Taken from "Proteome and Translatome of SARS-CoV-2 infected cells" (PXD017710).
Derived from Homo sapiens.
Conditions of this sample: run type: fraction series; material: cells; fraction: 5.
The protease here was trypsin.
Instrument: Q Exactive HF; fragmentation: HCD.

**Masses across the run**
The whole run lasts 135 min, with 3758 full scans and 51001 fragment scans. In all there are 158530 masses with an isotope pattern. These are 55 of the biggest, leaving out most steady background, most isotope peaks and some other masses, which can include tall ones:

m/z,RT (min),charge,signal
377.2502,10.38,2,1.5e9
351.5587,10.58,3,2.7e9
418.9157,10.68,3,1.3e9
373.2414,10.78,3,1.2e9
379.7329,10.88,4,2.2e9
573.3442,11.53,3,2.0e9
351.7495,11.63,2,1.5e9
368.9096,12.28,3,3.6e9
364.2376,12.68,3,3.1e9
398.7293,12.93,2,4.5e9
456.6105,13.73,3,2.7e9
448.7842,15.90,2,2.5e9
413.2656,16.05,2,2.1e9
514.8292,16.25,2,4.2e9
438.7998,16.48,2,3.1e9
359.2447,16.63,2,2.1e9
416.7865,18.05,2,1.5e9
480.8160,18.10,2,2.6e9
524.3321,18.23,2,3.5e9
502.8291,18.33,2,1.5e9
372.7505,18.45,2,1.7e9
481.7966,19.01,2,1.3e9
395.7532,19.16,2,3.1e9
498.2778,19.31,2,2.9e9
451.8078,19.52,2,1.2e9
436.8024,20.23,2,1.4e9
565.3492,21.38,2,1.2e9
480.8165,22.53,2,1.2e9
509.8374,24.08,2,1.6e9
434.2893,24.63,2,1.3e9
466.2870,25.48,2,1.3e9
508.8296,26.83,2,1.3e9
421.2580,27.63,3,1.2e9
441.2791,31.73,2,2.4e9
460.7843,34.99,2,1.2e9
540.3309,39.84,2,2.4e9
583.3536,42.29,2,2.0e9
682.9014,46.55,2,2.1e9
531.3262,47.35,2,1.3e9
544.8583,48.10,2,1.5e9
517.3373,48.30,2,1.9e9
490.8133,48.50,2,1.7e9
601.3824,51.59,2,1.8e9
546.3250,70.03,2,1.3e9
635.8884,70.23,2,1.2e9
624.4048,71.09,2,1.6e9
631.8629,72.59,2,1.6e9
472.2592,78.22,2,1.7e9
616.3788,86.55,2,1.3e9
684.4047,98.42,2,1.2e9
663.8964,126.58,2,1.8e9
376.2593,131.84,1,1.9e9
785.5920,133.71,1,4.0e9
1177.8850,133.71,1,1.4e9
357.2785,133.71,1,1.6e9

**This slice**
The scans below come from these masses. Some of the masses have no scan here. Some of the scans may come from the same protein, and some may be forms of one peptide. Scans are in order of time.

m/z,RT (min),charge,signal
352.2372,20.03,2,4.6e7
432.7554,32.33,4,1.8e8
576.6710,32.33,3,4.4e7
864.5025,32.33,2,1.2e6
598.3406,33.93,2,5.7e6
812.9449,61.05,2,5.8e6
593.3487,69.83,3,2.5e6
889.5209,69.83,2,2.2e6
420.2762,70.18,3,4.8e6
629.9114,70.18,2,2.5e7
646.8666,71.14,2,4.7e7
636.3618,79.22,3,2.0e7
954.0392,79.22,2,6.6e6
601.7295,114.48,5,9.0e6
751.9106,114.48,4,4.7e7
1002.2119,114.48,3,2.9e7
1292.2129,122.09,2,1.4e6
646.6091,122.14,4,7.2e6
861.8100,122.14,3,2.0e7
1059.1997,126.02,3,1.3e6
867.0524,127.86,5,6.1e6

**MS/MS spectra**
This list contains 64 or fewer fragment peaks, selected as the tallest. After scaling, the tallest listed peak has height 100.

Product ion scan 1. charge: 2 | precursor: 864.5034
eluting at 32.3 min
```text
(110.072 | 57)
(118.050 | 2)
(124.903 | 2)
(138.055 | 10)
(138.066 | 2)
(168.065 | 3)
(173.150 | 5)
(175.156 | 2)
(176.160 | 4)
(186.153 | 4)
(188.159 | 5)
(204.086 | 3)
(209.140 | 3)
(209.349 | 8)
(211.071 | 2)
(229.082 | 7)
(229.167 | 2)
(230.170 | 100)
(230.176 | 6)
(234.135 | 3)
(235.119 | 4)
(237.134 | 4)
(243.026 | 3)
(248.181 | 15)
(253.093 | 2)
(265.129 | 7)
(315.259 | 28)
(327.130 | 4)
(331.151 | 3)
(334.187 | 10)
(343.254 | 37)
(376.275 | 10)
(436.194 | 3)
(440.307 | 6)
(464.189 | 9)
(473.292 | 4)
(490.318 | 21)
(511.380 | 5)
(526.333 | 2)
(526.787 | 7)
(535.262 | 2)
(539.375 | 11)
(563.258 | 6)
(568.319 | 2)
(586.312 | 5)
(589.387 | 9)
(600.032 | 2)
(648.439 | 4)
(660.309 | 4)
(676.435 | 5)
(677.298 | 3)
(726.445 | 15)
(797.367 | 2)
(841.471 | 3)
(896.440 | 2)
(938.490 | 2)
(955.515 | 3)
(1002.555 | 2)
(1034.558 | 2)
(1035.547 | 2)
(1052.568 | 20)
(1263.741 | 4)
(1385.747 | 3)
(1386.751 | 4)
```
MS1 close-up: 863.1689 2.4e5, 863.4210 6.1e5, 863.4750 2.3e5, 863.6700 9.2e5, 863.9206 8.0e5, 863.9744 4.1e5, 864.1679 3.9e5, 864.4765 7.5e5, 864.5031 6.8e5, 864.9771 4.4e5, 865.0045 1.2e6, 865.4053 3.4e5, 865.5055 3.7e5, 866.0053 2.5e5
Proposed sequence: [TMT6plex]-IPVHPNDHVNK[TMT6plex]
Confidence: almost certain
Labelled peaks: imm H at 110.072, internal-VH-CO at 209.140, cleaved tag at 230.170, internal-HP at 235.119, internal-VH at 237.134, internal-DH at 253.093, a1 at 315.259, internal-PND at 327.130, internal-PVH at 334.187, b1 at 343.254, y1 at 376.275, b2 at 440.307, internal-HPND at 464.189, y2-NH3 at 473.292, y2 at 490.318, a3 at 511.380, y7^2 at 526.787, b3 at 539.375, internal-PNDHV at 563.258, y8-H2O^2 at 586.312, y3 at 589.387, a4 at 648.439, internal-PVHPND at 660.309, b4 at 676.435, internal-PNDHVN at 677.298, y4 at 726.445, y5 at 841.471, y6-NH3 at 938.490, y6 at 955.515, b7 at 1002.555, y7-H2O at 1034.558, y7-NH3 at 1035.547, y7 at 1052.568, y10 at 1385.747, y10+i at 1386.751

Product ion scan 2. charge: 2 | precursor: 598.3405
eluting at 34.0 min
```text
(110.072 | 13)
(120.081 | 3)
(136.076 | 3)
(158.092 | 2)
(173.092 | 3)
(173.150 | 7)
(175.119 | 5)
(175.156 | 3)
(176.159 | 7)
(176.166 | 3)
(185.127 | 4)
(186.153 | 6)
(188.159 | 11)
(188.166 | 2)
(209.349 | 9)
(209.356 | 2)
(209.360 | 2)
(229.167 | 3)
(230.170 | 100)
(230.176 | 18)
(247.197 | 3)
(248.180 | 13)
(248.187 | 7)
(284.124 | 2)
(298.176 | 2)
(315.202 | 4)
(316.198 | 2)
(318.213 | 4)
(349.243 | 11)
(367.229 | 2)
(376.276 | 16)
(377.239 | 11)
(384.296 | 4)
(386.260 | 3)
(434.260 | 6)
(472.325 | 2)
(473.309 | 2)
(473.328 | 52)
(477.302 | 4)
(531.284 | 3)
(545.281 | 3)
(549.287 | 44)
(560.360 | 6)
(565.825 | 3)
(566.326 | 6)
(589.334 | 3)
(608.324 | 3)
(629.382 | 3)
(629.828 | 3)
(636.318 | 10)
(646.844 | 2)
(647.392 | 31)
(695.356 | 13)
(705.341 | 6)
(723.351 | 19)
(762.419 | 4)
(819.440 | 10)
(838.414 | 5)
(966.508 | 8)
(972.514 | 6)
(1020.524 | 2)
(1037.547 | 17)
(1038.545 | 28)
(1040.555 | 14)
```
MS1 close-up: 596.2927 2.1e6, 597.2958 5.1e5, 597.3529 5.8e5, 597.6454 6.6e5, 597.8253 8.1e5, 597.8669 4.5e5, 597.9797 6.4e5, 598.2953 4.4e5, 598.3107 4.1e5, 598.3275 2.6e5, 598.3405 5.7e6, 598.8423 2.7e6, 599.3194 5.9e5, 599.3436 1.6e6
Proposed sequence: [TMT6plex]-FGDSSPK[TMT6plex]
Confidence: almost certain
Labelled peaks: imm F at 120.081, cleaved tag at 230.170, a1 at 349.243, y1 at 376.276, b1 at 377.239, b2 at 434.260, y2 at 473.328, b3 at 549.287, y3 at 560.360, p-H2O^2 at 589.334, a4 at 608.324, y4-H2O at 629.382, b4 at 636.318, y4 at 647.392, a5 at 695.356, b5-H2O at 705.341, b5 at 723.351, y5 at 762.419, y6 at 819.440

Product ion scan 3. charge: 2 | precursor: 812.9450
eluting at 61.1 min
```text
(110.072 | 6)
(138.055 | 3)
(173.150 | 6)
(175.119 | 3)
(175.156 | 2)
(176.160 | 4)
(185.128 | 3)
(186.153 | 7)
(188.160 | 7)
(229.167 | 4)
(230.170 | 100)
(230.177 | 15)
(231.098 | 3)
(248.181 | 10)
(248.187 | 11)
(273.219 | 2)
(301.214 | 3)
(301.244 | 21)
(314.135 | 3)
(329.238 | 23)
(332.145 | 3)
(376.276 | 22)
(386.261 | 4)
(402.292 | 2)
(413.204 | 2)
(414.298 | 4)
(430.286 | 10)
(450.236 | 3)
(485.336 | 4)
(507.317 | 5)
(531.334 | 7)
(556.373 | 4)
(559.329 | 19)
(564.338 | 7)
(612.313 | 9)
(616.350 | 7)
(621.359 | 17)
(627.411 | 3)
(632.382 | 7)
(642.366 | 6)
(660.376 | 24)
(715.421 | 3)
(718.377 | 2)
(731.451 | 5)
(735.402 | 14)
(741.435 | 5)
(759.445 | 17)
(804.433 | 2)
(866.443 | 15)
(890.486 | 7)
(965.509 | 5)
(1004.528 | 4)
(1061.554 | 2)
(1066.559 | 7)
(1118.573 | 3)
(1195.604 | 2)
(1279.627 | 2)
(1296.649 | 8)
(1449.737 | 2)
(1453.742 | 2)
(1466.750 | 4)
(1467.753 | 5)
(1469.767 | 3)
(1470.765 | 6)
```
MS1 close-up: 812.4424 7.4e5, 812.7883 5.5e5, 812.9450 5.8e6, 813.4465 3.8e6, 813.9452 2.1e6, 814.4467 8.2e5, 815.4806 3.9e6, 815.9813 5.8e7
Proposed sequence: [TMT6plex]-VTETVMNGGMK[TMT6plex]
Confidence: almost certain
Labelled peaks: cleaved tag at 230.170, internal-TE at 231.098, a1 at 301.244, internal-TET-H2O at 314.135, b1 at 329.238, internal-TET at 332.145, y1 at 376.276, a2 at 402.292, b2 at 430.286, y2 at 507.317, a3 at 531.334, b3 at 559.329, y3 at 564.338, y4 at 621.359, a4 at 632.382, b4-H2O at 642.366, b4 at 660.376, y5-NH3 at 718.377, a5 at 731.451, y5 at 735.402, b5-H2O at 741.435, b5 at 759.445, p-NH3^2 at 804.433, y6 at 866.443, b6 at 890.486, y7 at 965.509, b7 at 1004.528, b8 at 1061.554, y8 at 1066.559, b9 at 1118.573, y9 at 1195.604, y10-NH3 at 1279.627, y10 at 1296.649

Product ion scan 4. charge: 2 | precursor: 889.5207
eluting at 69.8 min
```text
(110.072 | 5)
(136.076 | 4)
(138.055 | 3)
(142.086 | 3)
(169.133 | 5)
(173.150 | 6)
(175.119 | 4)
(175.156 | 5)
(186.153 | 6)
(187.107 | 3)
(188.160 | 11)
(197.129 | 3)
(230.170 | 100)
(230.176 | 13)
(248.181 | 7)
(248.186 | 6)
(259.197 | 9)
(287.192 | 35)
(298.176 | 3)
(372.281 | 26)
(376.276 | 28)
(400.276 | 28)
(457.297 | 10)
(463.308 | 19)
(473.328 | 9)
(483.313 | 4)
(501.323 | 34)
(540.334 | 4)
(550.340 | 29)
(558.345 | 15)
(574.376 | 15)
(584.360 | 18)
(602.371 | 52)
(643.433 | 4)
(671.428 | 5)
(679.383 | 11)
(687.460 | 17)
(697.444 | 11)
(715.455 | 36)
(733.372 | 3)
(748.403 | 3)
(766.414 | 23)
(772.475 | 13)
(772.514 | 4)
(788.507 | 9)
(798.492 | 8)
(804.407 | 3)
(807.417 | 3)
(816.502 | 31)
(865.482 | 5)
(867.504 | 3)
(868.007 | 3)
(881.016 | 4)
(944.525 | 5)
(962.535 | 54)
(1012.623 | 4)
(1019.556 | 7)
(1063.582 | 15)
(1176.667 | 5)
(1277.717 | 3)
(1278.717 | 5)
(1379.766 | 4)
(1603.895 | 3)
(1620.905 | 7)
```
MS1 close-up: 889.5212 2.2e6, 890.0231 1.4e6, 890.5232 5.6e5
Proposed sequence: [TMT6plex]-GLTTLTPVSESSK[TMT6plex]
Confidence: almost certain
Labelled peaks: internal-PV-CO at 169.133, internal-VS at 187.107, internal-PV at 197.129, cleaved tag at 230.170, a1 at 259.197, b1 at 287.192, internal-TPV at 298.176, a2 at 372.281, y1 at 376.276, b2 at 400.276, y2 at 463.308, a3 at 473.328, b3-H2O at 483.313, b3 at 501.323, y3 at 550.340, a4 at 574.376, b4-H2O at 584.360, b4 at 602.371, y4 at 679.383, a5 at 687.460, b5-H2O at 697.444, b5 at 715.455, y5-H2O at 748.403, y5 at 766.414, a6 at 788.507, b6-H2O at 798.492, b6 at 816.502, y6 at 865.482, y7-H2O at 944.525, y7 at 962.535, b8 at 1012.623, y8 at 1063.582, y9 at 1176.667, y10 at 1277.717

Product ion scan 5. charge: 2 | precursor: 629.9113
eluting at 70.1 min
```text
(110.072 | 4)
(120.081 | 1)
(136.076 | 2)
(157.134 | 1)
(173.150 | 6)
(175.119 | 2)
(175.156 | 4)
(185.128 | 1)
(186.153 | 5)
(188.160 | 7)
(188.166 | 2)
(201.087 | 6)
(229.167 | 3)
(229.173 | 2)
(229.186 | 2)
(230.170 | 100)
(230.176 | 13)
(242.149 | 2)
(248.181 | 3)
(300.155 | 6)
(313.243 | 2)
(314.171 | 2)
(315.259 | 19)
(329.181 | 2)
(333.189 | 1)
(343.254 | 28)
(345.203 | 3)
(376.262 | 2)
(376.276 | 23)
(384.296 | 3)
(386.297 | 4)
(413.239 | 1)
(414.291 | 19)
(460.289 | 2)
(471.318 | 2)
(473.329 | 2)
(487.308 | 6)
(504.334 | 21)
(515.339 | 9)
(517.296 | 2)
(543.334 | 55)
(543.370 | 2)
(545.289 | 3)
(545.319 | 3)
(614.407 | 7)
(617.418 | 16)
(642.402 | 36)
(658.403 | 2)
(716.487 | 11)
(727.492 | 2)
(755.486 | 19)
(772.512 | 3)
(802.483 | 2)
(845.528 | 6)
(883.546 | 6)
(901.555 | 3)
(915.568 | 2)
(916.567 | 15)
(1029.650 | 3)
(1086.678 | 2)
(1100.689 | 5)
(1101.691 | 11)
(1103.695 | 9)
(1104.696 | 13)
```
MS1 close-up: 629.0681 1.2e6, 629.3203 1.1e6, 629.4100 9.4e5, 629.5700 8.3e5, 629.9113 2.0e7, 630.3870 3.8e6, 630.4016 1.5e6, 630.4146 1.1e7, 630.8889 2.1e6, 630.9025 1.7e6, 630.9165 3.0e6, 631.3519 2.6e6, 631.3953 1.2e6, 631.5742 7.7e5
Proposed sequence: [TMT6plex]-LAEVIQK[TMT6plex]
Confidence: almost certain
Labelled peaks: internal-AE at 201.087, cleaved tag at 230.170, internal-IQ at 242.149, internal-AEV at 300.155, a1 at 315.259, b1 at 343.254, y1 at 376.276, a2 at 386.297, internal-AEVI at 413.239, b2 at 414.291, y2-NH3 at 487.308, y2 at 504.334, a3 at 515.339, b3 at 543.334, a4 at 614.407, y3 at 617.418, b4 at 642.402, y4 at 716.487, a5 at 727.492, b5 at 755.486, y5 at 845.528, b6 at 883.546, y6 at 916.567

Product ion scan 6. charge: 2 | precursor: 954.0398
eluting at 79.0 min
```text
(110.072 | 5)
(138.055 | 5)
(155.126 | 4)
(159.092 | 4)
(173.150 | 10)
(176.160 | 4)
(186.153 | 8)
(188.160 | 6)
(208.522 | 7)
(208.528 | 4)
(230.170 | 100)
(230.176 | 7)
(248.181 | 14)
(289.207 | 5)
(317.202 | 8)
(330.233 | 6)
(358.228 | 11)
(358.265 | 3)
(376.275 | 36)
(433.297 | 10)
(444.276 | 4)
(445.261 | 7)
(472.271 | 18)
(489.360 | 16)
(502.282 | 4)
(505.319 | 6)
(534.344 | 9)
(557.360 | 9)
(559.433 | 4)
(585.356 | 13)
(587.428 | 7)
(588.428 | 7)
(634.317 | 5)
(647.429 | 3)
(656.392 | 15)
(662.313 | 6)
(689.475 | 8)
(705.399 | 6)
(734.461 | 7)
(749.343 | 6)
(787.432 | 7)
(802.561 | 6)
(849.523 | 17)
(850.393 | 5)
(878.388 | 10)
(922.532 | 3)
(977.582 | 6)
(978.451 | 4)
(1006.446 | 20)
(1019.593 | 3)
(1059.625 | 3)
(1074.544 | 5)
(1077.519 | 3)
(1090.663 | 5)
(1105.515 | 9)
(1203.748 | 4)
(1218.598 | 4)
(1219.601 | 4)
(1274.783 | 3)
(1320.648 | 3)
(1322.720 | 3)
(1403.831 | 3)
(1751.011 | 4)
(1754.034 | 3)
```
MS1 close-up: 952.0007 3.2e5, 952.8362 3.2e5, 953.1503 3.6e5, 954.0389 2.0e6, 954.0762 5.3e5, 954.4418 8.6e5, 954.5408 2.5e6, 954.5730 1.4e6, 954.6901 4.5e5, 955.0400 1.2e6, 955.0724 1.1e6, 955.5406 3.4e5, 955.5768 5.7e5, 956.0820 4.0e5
Proposed sequence: [TMT6plex]-QNLAMTGEVSLTGK[TMT6plex]
Confidence: almost certain
Labelled peaks: cleaved tag at 230.170, a1 at 330.233, b1 at 358.228, y1-H2O at 358.265, y1 at 376.275, y2 at 433.297, a2 at 444.276, b2 at 472.271, y3 at 534.344, a3 at 557.360, b3 at 585.356, y4 at 647.429, b4 at 656.392, y5 at 734.461, b5 at 787.432, y8 at 1019.593, b8 at 1074.544, y11 at 1322.720
Probably co-isolated: [TMT6plex]-SQGC[Carbamidomethyl]SEQVLTVLK[TMT6plex]/2 at m/z 954.04, with b2 at 445.261, y2 at 489.360, b3 at 502.282, y3 at 588.428, b4 at 662.313, y4 at 689.475, b5 at 749.343, y5 at 802.561, b6 at 878.388, b7 at 1006.446, b8 at 1105.515, b9 at 1218.598

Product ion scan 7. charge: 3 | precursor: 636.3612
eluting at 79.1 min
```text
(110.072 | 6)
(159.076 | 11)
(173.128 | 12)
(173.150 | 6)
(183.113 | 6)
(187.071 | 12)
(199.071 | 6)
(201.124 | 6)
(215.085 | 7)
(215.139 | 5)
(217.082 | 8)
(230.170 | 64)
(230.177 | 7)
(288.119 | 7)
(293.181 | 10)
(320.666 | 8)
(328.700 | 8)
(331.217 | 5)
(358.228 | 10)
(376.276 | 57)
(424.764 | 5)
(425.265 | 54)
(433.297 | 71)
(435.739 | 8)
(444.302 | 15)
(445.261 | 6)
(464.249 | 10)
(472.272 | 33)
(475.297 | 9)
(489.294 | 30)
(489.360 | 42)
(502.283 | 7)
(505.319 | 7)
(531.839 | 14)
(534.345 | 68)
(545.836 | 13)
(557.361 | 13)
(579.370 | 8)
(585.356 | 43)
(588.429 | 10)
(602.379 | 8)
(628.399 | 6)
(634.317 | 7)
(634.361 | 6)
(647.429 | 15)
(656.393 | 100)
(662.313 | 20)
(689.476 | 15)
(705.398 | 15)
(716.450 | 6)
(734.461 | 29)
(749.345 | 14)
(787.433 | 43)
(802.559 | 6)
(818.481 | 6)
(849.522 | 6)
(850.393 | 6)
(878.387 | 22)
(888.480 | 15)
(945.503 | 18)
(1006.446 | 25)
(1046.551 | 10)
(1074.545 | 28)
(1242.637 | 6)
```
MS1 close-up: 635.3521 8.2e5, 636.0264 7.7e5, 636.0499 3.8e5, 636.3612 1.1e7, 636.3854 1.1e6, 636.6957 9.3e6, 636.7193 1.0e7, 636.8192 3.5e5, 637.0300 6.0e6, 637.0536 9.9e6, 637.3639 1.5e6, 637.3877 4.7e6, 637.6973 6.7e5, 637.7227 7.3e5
Same neutral mass as scan 6, in a different charge state and at about the same time. Recurring here: scan 6's b4, b5, b8, y1, y2, y3, y4 and y5.
Proposed sequence: [TMT6plex]-QNLAMTGEVSLTGK[TMT6plex]
Confidence: almost certain
Labelled peaks: internal-TG at 159.076, internal-SL-CO at 173.128, internal-SL-H2O at 183.113, internal-GE at 187.071, internal-SL at 201.124, internal-LT at 215.139, cleaved tag at 230.170, internal-TGE at 288.119, b1 at 358.228, y1 at 376.276, y2 at 433.297, b2 at 472.272, y3 at 534.345, a3 at 557.361, b3 at 585.356, a4 at 628.399, y4 at 647.429, b4 at 656.393, y5-H2O at 716.450, y5 at 734.461, b5 at 787.433, b6 at 888.480, b7 at 945.503, a8 at 1046.551, b8 at 1074.545, b10-H2O at 1242.637

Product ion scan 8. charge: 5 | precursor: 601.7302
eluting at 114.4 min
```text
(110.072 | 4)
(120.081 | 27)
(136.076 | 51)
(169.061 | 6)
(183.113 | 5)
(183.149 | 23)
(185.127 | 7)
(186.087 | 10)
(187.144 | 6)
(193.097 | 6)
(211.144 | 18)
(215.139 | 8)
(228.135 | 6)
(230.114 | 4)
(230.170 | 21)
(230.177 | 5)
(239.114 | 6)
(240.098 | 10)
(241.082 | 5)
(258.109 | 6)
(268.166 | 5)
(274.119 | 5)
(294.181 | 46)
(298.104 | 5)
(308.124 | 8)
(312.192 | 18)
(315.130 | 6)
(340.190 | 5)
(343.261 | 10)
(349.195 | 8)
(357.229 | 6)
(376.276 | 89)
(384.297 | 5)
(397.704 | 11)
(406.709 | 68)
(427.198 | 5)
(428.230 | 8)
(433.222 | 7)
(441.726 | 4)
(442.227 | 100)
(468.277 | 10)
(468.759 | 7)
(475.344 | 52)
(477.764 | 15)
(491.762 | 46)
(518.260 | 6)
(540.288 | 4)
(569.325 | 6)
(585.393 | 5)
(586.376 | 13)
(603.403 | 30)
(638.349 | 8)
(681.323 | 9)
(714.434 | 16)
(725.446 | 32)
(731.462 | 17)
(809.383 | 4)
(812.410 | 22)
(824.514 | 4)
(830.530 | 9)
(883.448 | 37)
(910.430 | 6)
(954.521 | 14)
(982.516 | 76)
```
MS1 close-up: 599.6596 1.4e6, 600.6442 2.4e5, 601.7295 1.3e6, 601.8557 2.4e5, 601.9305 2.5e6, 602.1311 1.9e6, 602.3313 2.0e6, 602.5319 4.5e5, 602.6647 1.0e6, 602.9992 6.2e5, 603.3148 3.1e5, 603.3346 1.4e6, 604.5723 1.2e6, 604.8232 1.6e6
Proposed sequence: [TMT6plex]-THTQDAVPLTLGQEFSGYVQQVK[TMT6plex]
Confidence: almost certain
Labelled peaks: imm H at 110.072, imm F at 120.081, imm Y at 136.076, internal-PL-CO at 183.149, internal-GQ at 186.087, internal-LT-CO at 187.144, internal-PL at 211.144, internal-LT at 215.139, internal-VQ at 228.135, internal-TQ at 230.114, cleaved tag at 230.170, internal-HT at 239.114, internal-QE-H2O at 240.098, internal-QE at 258.109, internal-AVP at 268.166, internal-PLT-H2O at 294.181, internal-SGY at 308.124, internal-PLT at 312.192, internal-QDA at 315.130, b4-H2O^2 at 340.190, b4^2 at 349.195, y1 at 376.276, b5-H2O^2 at 397.704, b5^2 at 406.709, b6-H2O^2 at 433.222, b6^2 at 442.227, b2 at 468.277, y2 at 475.344, b7^2 at 491.762, b8^2 at 540.288, b3 at 569.325, y3-H2O at 585.393, y3-NH3 at 586.376, y3 at 603.403, b10-H2O^2 at 638.349, y4-NH3 at 714.434, y4 at 731.462, b5 at 812.410, y5 at 830.530, b6 at 883.448, y15-H2O^2 at 954.521, b7 at 982.516

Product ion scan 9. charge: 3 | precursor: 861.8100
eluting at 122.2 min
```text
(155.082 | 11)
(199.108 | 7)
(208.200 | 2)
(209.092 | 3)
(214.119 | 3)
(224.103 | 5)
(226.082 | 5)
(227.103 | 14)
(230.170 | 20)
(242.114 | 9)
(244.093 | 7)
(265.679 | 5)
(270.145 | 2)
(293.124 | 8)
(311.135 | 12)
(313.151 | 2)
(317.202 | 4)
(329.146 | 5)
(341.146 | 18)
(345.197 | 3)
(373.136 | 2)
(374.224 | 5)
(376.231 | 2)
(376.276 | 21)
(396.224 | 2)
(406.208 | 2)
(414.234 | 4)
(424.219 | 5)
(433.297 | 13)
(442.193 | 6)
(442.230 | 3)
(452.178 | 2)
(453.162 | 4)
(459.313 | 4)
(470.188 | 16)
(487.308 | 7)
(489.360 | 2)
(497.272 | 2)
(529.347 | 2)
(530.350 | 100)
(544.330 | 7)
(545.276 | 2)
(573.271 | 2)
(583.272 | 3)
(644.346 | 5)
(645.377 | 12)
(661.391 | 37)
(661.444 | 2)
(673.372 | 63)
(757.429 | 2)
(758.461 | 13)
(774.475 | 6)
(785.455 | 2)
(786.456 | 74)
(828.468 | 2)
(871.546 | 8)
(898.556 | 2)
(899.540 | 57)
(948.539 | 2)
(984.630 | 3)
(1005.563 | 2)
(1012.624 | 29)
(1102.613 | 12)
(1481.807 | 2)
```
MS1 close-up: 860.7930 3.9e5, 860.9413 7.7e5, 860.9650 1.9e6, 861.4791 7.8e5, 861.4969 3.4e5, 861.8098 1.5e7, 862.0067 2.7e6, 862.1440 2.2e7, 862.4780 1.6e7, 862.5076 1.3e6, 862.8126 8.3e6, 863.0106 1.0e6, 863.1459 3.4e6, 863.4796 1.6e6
Proposed sequence: [TMT6plex]-SGLGELILPENEPGSSIMPGK[TMT6plex]
Confidence: almost certain
Labelled peaks: internal-PG at 155.082, internal-PE-CO at 199.108, internal-PE-H2O at 209.092, internal-PGS-H2O at 224.103, internal-EN-H2O at 226.082, internal-PE at 227.103, cleaved tag at 230.170, internal-PGS at 242.114, internal-EN at 244.093, y3^2 at 265.679, b1 at 317.202, internal-PGSS at 329.146, internal-PEN at 341.146, internal-ENE at 373.136, b2 at 374.224, y1 at 376.276, y2 at 433.297, internal-PGSSI at 442.230, a3 at 459.313, internal-PENE at 470.188, b3 at 487.308, y3 at 530.350, b4 at 544.330, internal-PGSSIM at 573.271, a5 at 645.377, y4 at 661.391, b5 at 673.372, a6 at 758.461, y5 at 774.475, b6 at 786.456, a7 at 871.546, b7 at 899.540, y7 at 948.539, a8 at 984.630, y8 at 1005.563, b8 at 1012.624, y9 at 1102.613, b12 at 1481.807

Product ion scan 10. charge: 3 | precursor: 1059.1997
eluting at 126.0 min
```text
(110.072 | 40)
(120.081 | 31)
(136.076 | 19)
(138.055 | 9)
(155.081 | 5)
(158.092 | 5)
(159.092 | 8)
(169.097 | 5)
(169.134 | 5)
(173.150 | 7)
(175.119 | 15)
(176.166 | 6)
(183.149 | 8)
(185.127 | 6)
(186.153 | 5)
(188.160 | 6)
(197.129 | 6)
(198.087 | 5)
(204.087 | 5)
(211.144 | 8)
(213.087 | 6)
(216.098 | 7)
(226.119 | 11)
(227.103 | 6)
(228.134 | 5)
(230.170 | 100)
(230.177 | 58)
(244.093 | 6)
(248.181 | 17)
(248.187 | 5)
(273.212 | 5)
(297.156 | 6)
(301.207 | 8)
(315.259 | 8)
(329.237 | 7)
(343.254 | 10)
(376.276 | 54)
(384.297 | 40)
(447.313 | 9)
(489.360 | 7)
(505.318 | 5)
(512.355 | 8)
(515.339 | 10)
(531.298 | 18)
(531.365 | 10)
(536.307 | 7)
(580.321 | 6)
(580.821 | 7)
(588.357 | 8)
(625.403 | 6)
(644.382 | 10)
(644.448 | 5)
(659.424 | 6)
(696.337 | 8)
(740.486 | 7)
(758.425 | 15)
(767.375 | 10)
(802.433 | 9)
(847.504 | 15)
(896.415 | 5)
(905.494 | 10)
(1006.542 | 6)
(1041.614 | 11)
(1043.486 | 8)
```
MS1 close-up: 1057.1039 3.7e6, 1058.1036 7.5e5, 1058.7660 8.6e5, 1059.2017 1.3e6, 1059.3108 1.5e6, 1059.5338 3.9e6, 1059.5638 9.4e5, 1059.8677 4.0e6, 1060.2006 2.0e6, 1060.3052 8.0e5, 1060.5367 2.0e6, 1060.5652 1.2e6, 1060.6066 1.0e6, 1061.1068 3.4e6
Proposed sequence: [TMT6plex]-VSDINFTLNTNESGNIALFEAC[Carbamidomethyl]C[Carbamidomethyl]K[TMT6plex]
Confidence: almost certain
Labelled peaks: imm F at 120.081, cleaved tag at 230.170, b1 at 329.237, y1 at 376.276, b3 at 531.298, y2 at 536.307, b4 at 644.382, y3 at 696.337, b5 at 758.425, y4 at 767.375, y5 at 896.415, b6 at 905.494, b7 at 1006.542, y6 at 1043.486

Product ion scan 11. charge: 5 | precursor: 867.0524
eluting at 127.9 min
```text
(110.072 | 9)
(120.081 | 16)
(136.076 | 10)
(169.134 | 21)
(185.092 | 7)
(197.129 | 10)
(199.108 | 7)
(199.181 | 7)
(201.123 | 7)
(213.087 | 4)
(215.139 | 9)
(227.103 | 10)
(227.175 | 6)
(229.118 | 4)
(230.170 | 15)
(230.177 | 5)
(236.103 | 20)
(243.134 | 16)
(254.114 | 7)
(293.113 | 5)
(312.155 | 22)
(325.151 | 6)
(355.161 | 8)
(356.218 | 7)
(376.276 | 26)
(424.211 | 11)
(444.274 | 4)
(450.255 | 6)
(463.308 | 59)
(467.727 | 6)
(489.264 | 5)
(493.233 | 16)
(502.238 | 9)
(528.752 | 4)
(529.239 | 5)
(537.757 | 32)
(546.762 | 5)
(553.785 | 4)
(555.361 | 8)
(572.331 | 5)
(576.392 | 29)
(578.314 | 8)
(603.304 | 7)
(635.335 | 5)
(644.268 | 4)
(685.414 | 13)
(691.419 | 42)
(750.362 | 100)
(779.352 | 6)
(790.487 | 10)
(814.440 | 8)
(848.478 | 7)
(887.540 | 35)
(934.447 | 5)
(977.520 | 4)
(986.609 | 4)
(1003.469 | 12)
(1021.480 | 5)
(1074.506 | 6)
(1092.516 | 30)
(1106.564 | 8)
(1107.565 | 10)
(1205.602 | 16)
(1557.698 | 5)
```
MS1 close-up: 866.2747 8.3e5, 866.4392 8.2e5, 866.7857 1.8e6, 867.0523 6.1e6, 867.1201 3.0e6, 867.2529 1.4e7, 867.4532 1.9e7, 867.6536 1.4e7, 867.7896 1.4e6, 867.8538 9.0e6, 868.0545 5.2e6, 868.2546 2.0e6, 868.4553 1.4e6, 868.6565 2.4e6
Proposed sequence: [TMT6plex]-GYQGDPSSALLELLDPEQNANFLDHYLDVPVDLSK[TMT6plex]
Confidence: highly likely
Labelled peaks: imm H at 110.072, imm F at 120.081, imm Y at 136.076, internal-VP-CO at 169.134, internal-PS at 185.092, internal-VP at 197.129, internal-PE-CO at 199.108, internal-LL-CO at 199.181, internal-LS at 201.123, internal-DP at 213.087, internal-LE-CO at 215.139, internal-PE at 227.103, internal-LL at 227.175, internal-LD at 229.118, cleaved tag at 230.170, internal-LE at 243.134, internal-DVP at 312.155, internal-PEQ at 355.161, internal-LLE at 356.218, y1 at 376.276, y6^2 at 444.274, b2 at 450.255, y2 at 463.308, internal-LDHY at 529.239, y3 at 576.392, b3 at 578.314, b4 at 635.335, y4 at 691.419, b5 at 750.362, y5 at 790.487, y6 at 887.540, b7 at 934.447, y7 at 986.609, b8-H2O at 1003.469, b8 at 1021.480, b9-H2O at 1074.506, b9 at 1092.516, b10 at 1205.602

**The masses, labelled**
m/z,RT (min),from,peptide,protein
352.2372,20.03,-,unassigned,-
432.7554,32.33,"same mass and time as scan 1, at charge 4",[TMT6plex]-IPVHPNDHVNK[TMT6plex],FH
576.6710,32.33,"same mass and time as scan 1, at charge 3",[TMT6plex]-IPVHPNDHVNK[TMT6plex],FH
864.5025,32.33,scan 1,[TMT6plex]-IPVHPNDHVNK[TMT6plex],FH
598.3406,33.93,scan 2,[TMT6plex]-FGDSSPK[TMT6plex],RNF149
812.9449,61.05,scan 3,[TMT6plex]-VTETVMNGGMK[TMT6plex],PPP6R3
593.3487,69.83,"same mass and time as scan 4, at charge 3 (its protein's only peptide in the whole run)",[TMT6plex]-GLTTLTPVSESSK[TMT6plex],SLC6A8 (rests on one peptide)
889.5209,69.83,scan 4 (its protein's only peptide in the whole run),[TMT6plex]-GLTTLTPVSESSK[TMT6plex],SLC6A8 (rests on one peptide)
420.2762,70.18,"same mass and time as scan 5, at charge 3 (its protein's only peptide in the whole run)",[TMT6plex]-LAEVIQK[TMT6plex],ALDH16A1 (rests on one peptide)
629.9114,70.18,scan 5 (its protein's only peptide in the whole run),[TMT6plex]-LAEVIQK[TMT6plex],ALDH16A1 (rests on one peptide)
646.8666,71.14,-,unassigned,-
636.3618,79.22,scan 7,[TMT6plex]-QNLAMTGEVSLTGK[TMT6plex],LONP1
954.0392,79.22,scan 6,[TMT6plex]-QNLAMTGEVSLTGK[TMT6plex],LONP1
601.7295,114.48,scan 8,[TMT6plex]-THTQDAVPLTLGQEFSGYVQQVK[TMT6plex],FH
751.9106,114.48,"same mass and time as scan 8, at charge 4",[TMT6plex]-THTQDAVPLTLGQEFSGYVQQVK[TMT6plex],FH
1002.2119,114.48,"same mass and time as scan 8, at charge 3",[TMT6plex]-THTQDAVPLTLGQEFSGYVQQVK[TMT6plex],FH
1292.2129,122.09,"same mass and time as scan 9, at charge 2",[TMT6plex]-SGLGELILPENEPGSSIMPGK[TMT6plex],FH
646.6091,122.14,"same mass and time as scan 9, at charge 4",[TMT6plex]-SGLGELILPENEPGSSIMPGK[TMT6plex],FH
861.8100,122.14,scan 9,[TMT6plex]-SGLGELILPENEPGSSIMPGK[TMT6plex],FH
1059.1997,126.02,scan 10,[TMT6plex]-VSDINFTLNTNESGNIALFEAC[Carbamidomethyl]C[Carbamidomethyl]K[TMT6plex],PPP6R3
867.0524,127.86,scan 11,[TMT6plex]-GYQGDPSSALLELLDPEQNANFLDHYLDVPVDLSK[TMT6plex],LONP1

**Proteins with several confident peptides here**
- Scans 1, 8 and 9: 3 peptides of Fumarate hydratase, mitochondrial (FH, P07954). These scans cover residues 173-183, 234-256 and 351-371 of its 510 residues.
- Scans 3 and 10: 2 peptides of Serine/threonine-protein phosphatase 6 regulatory subunit 3 (PPP6R3, Q5H9R7). These scans cover residues 583-606 and 789-799 of its 873 residues.
- Scans 6, 7 and 11: 2 peptides of Lon protease homolog, mitochondrial (LONP1, P36776). These scans cover residues 598-632 and 875-888 of its 959 residues.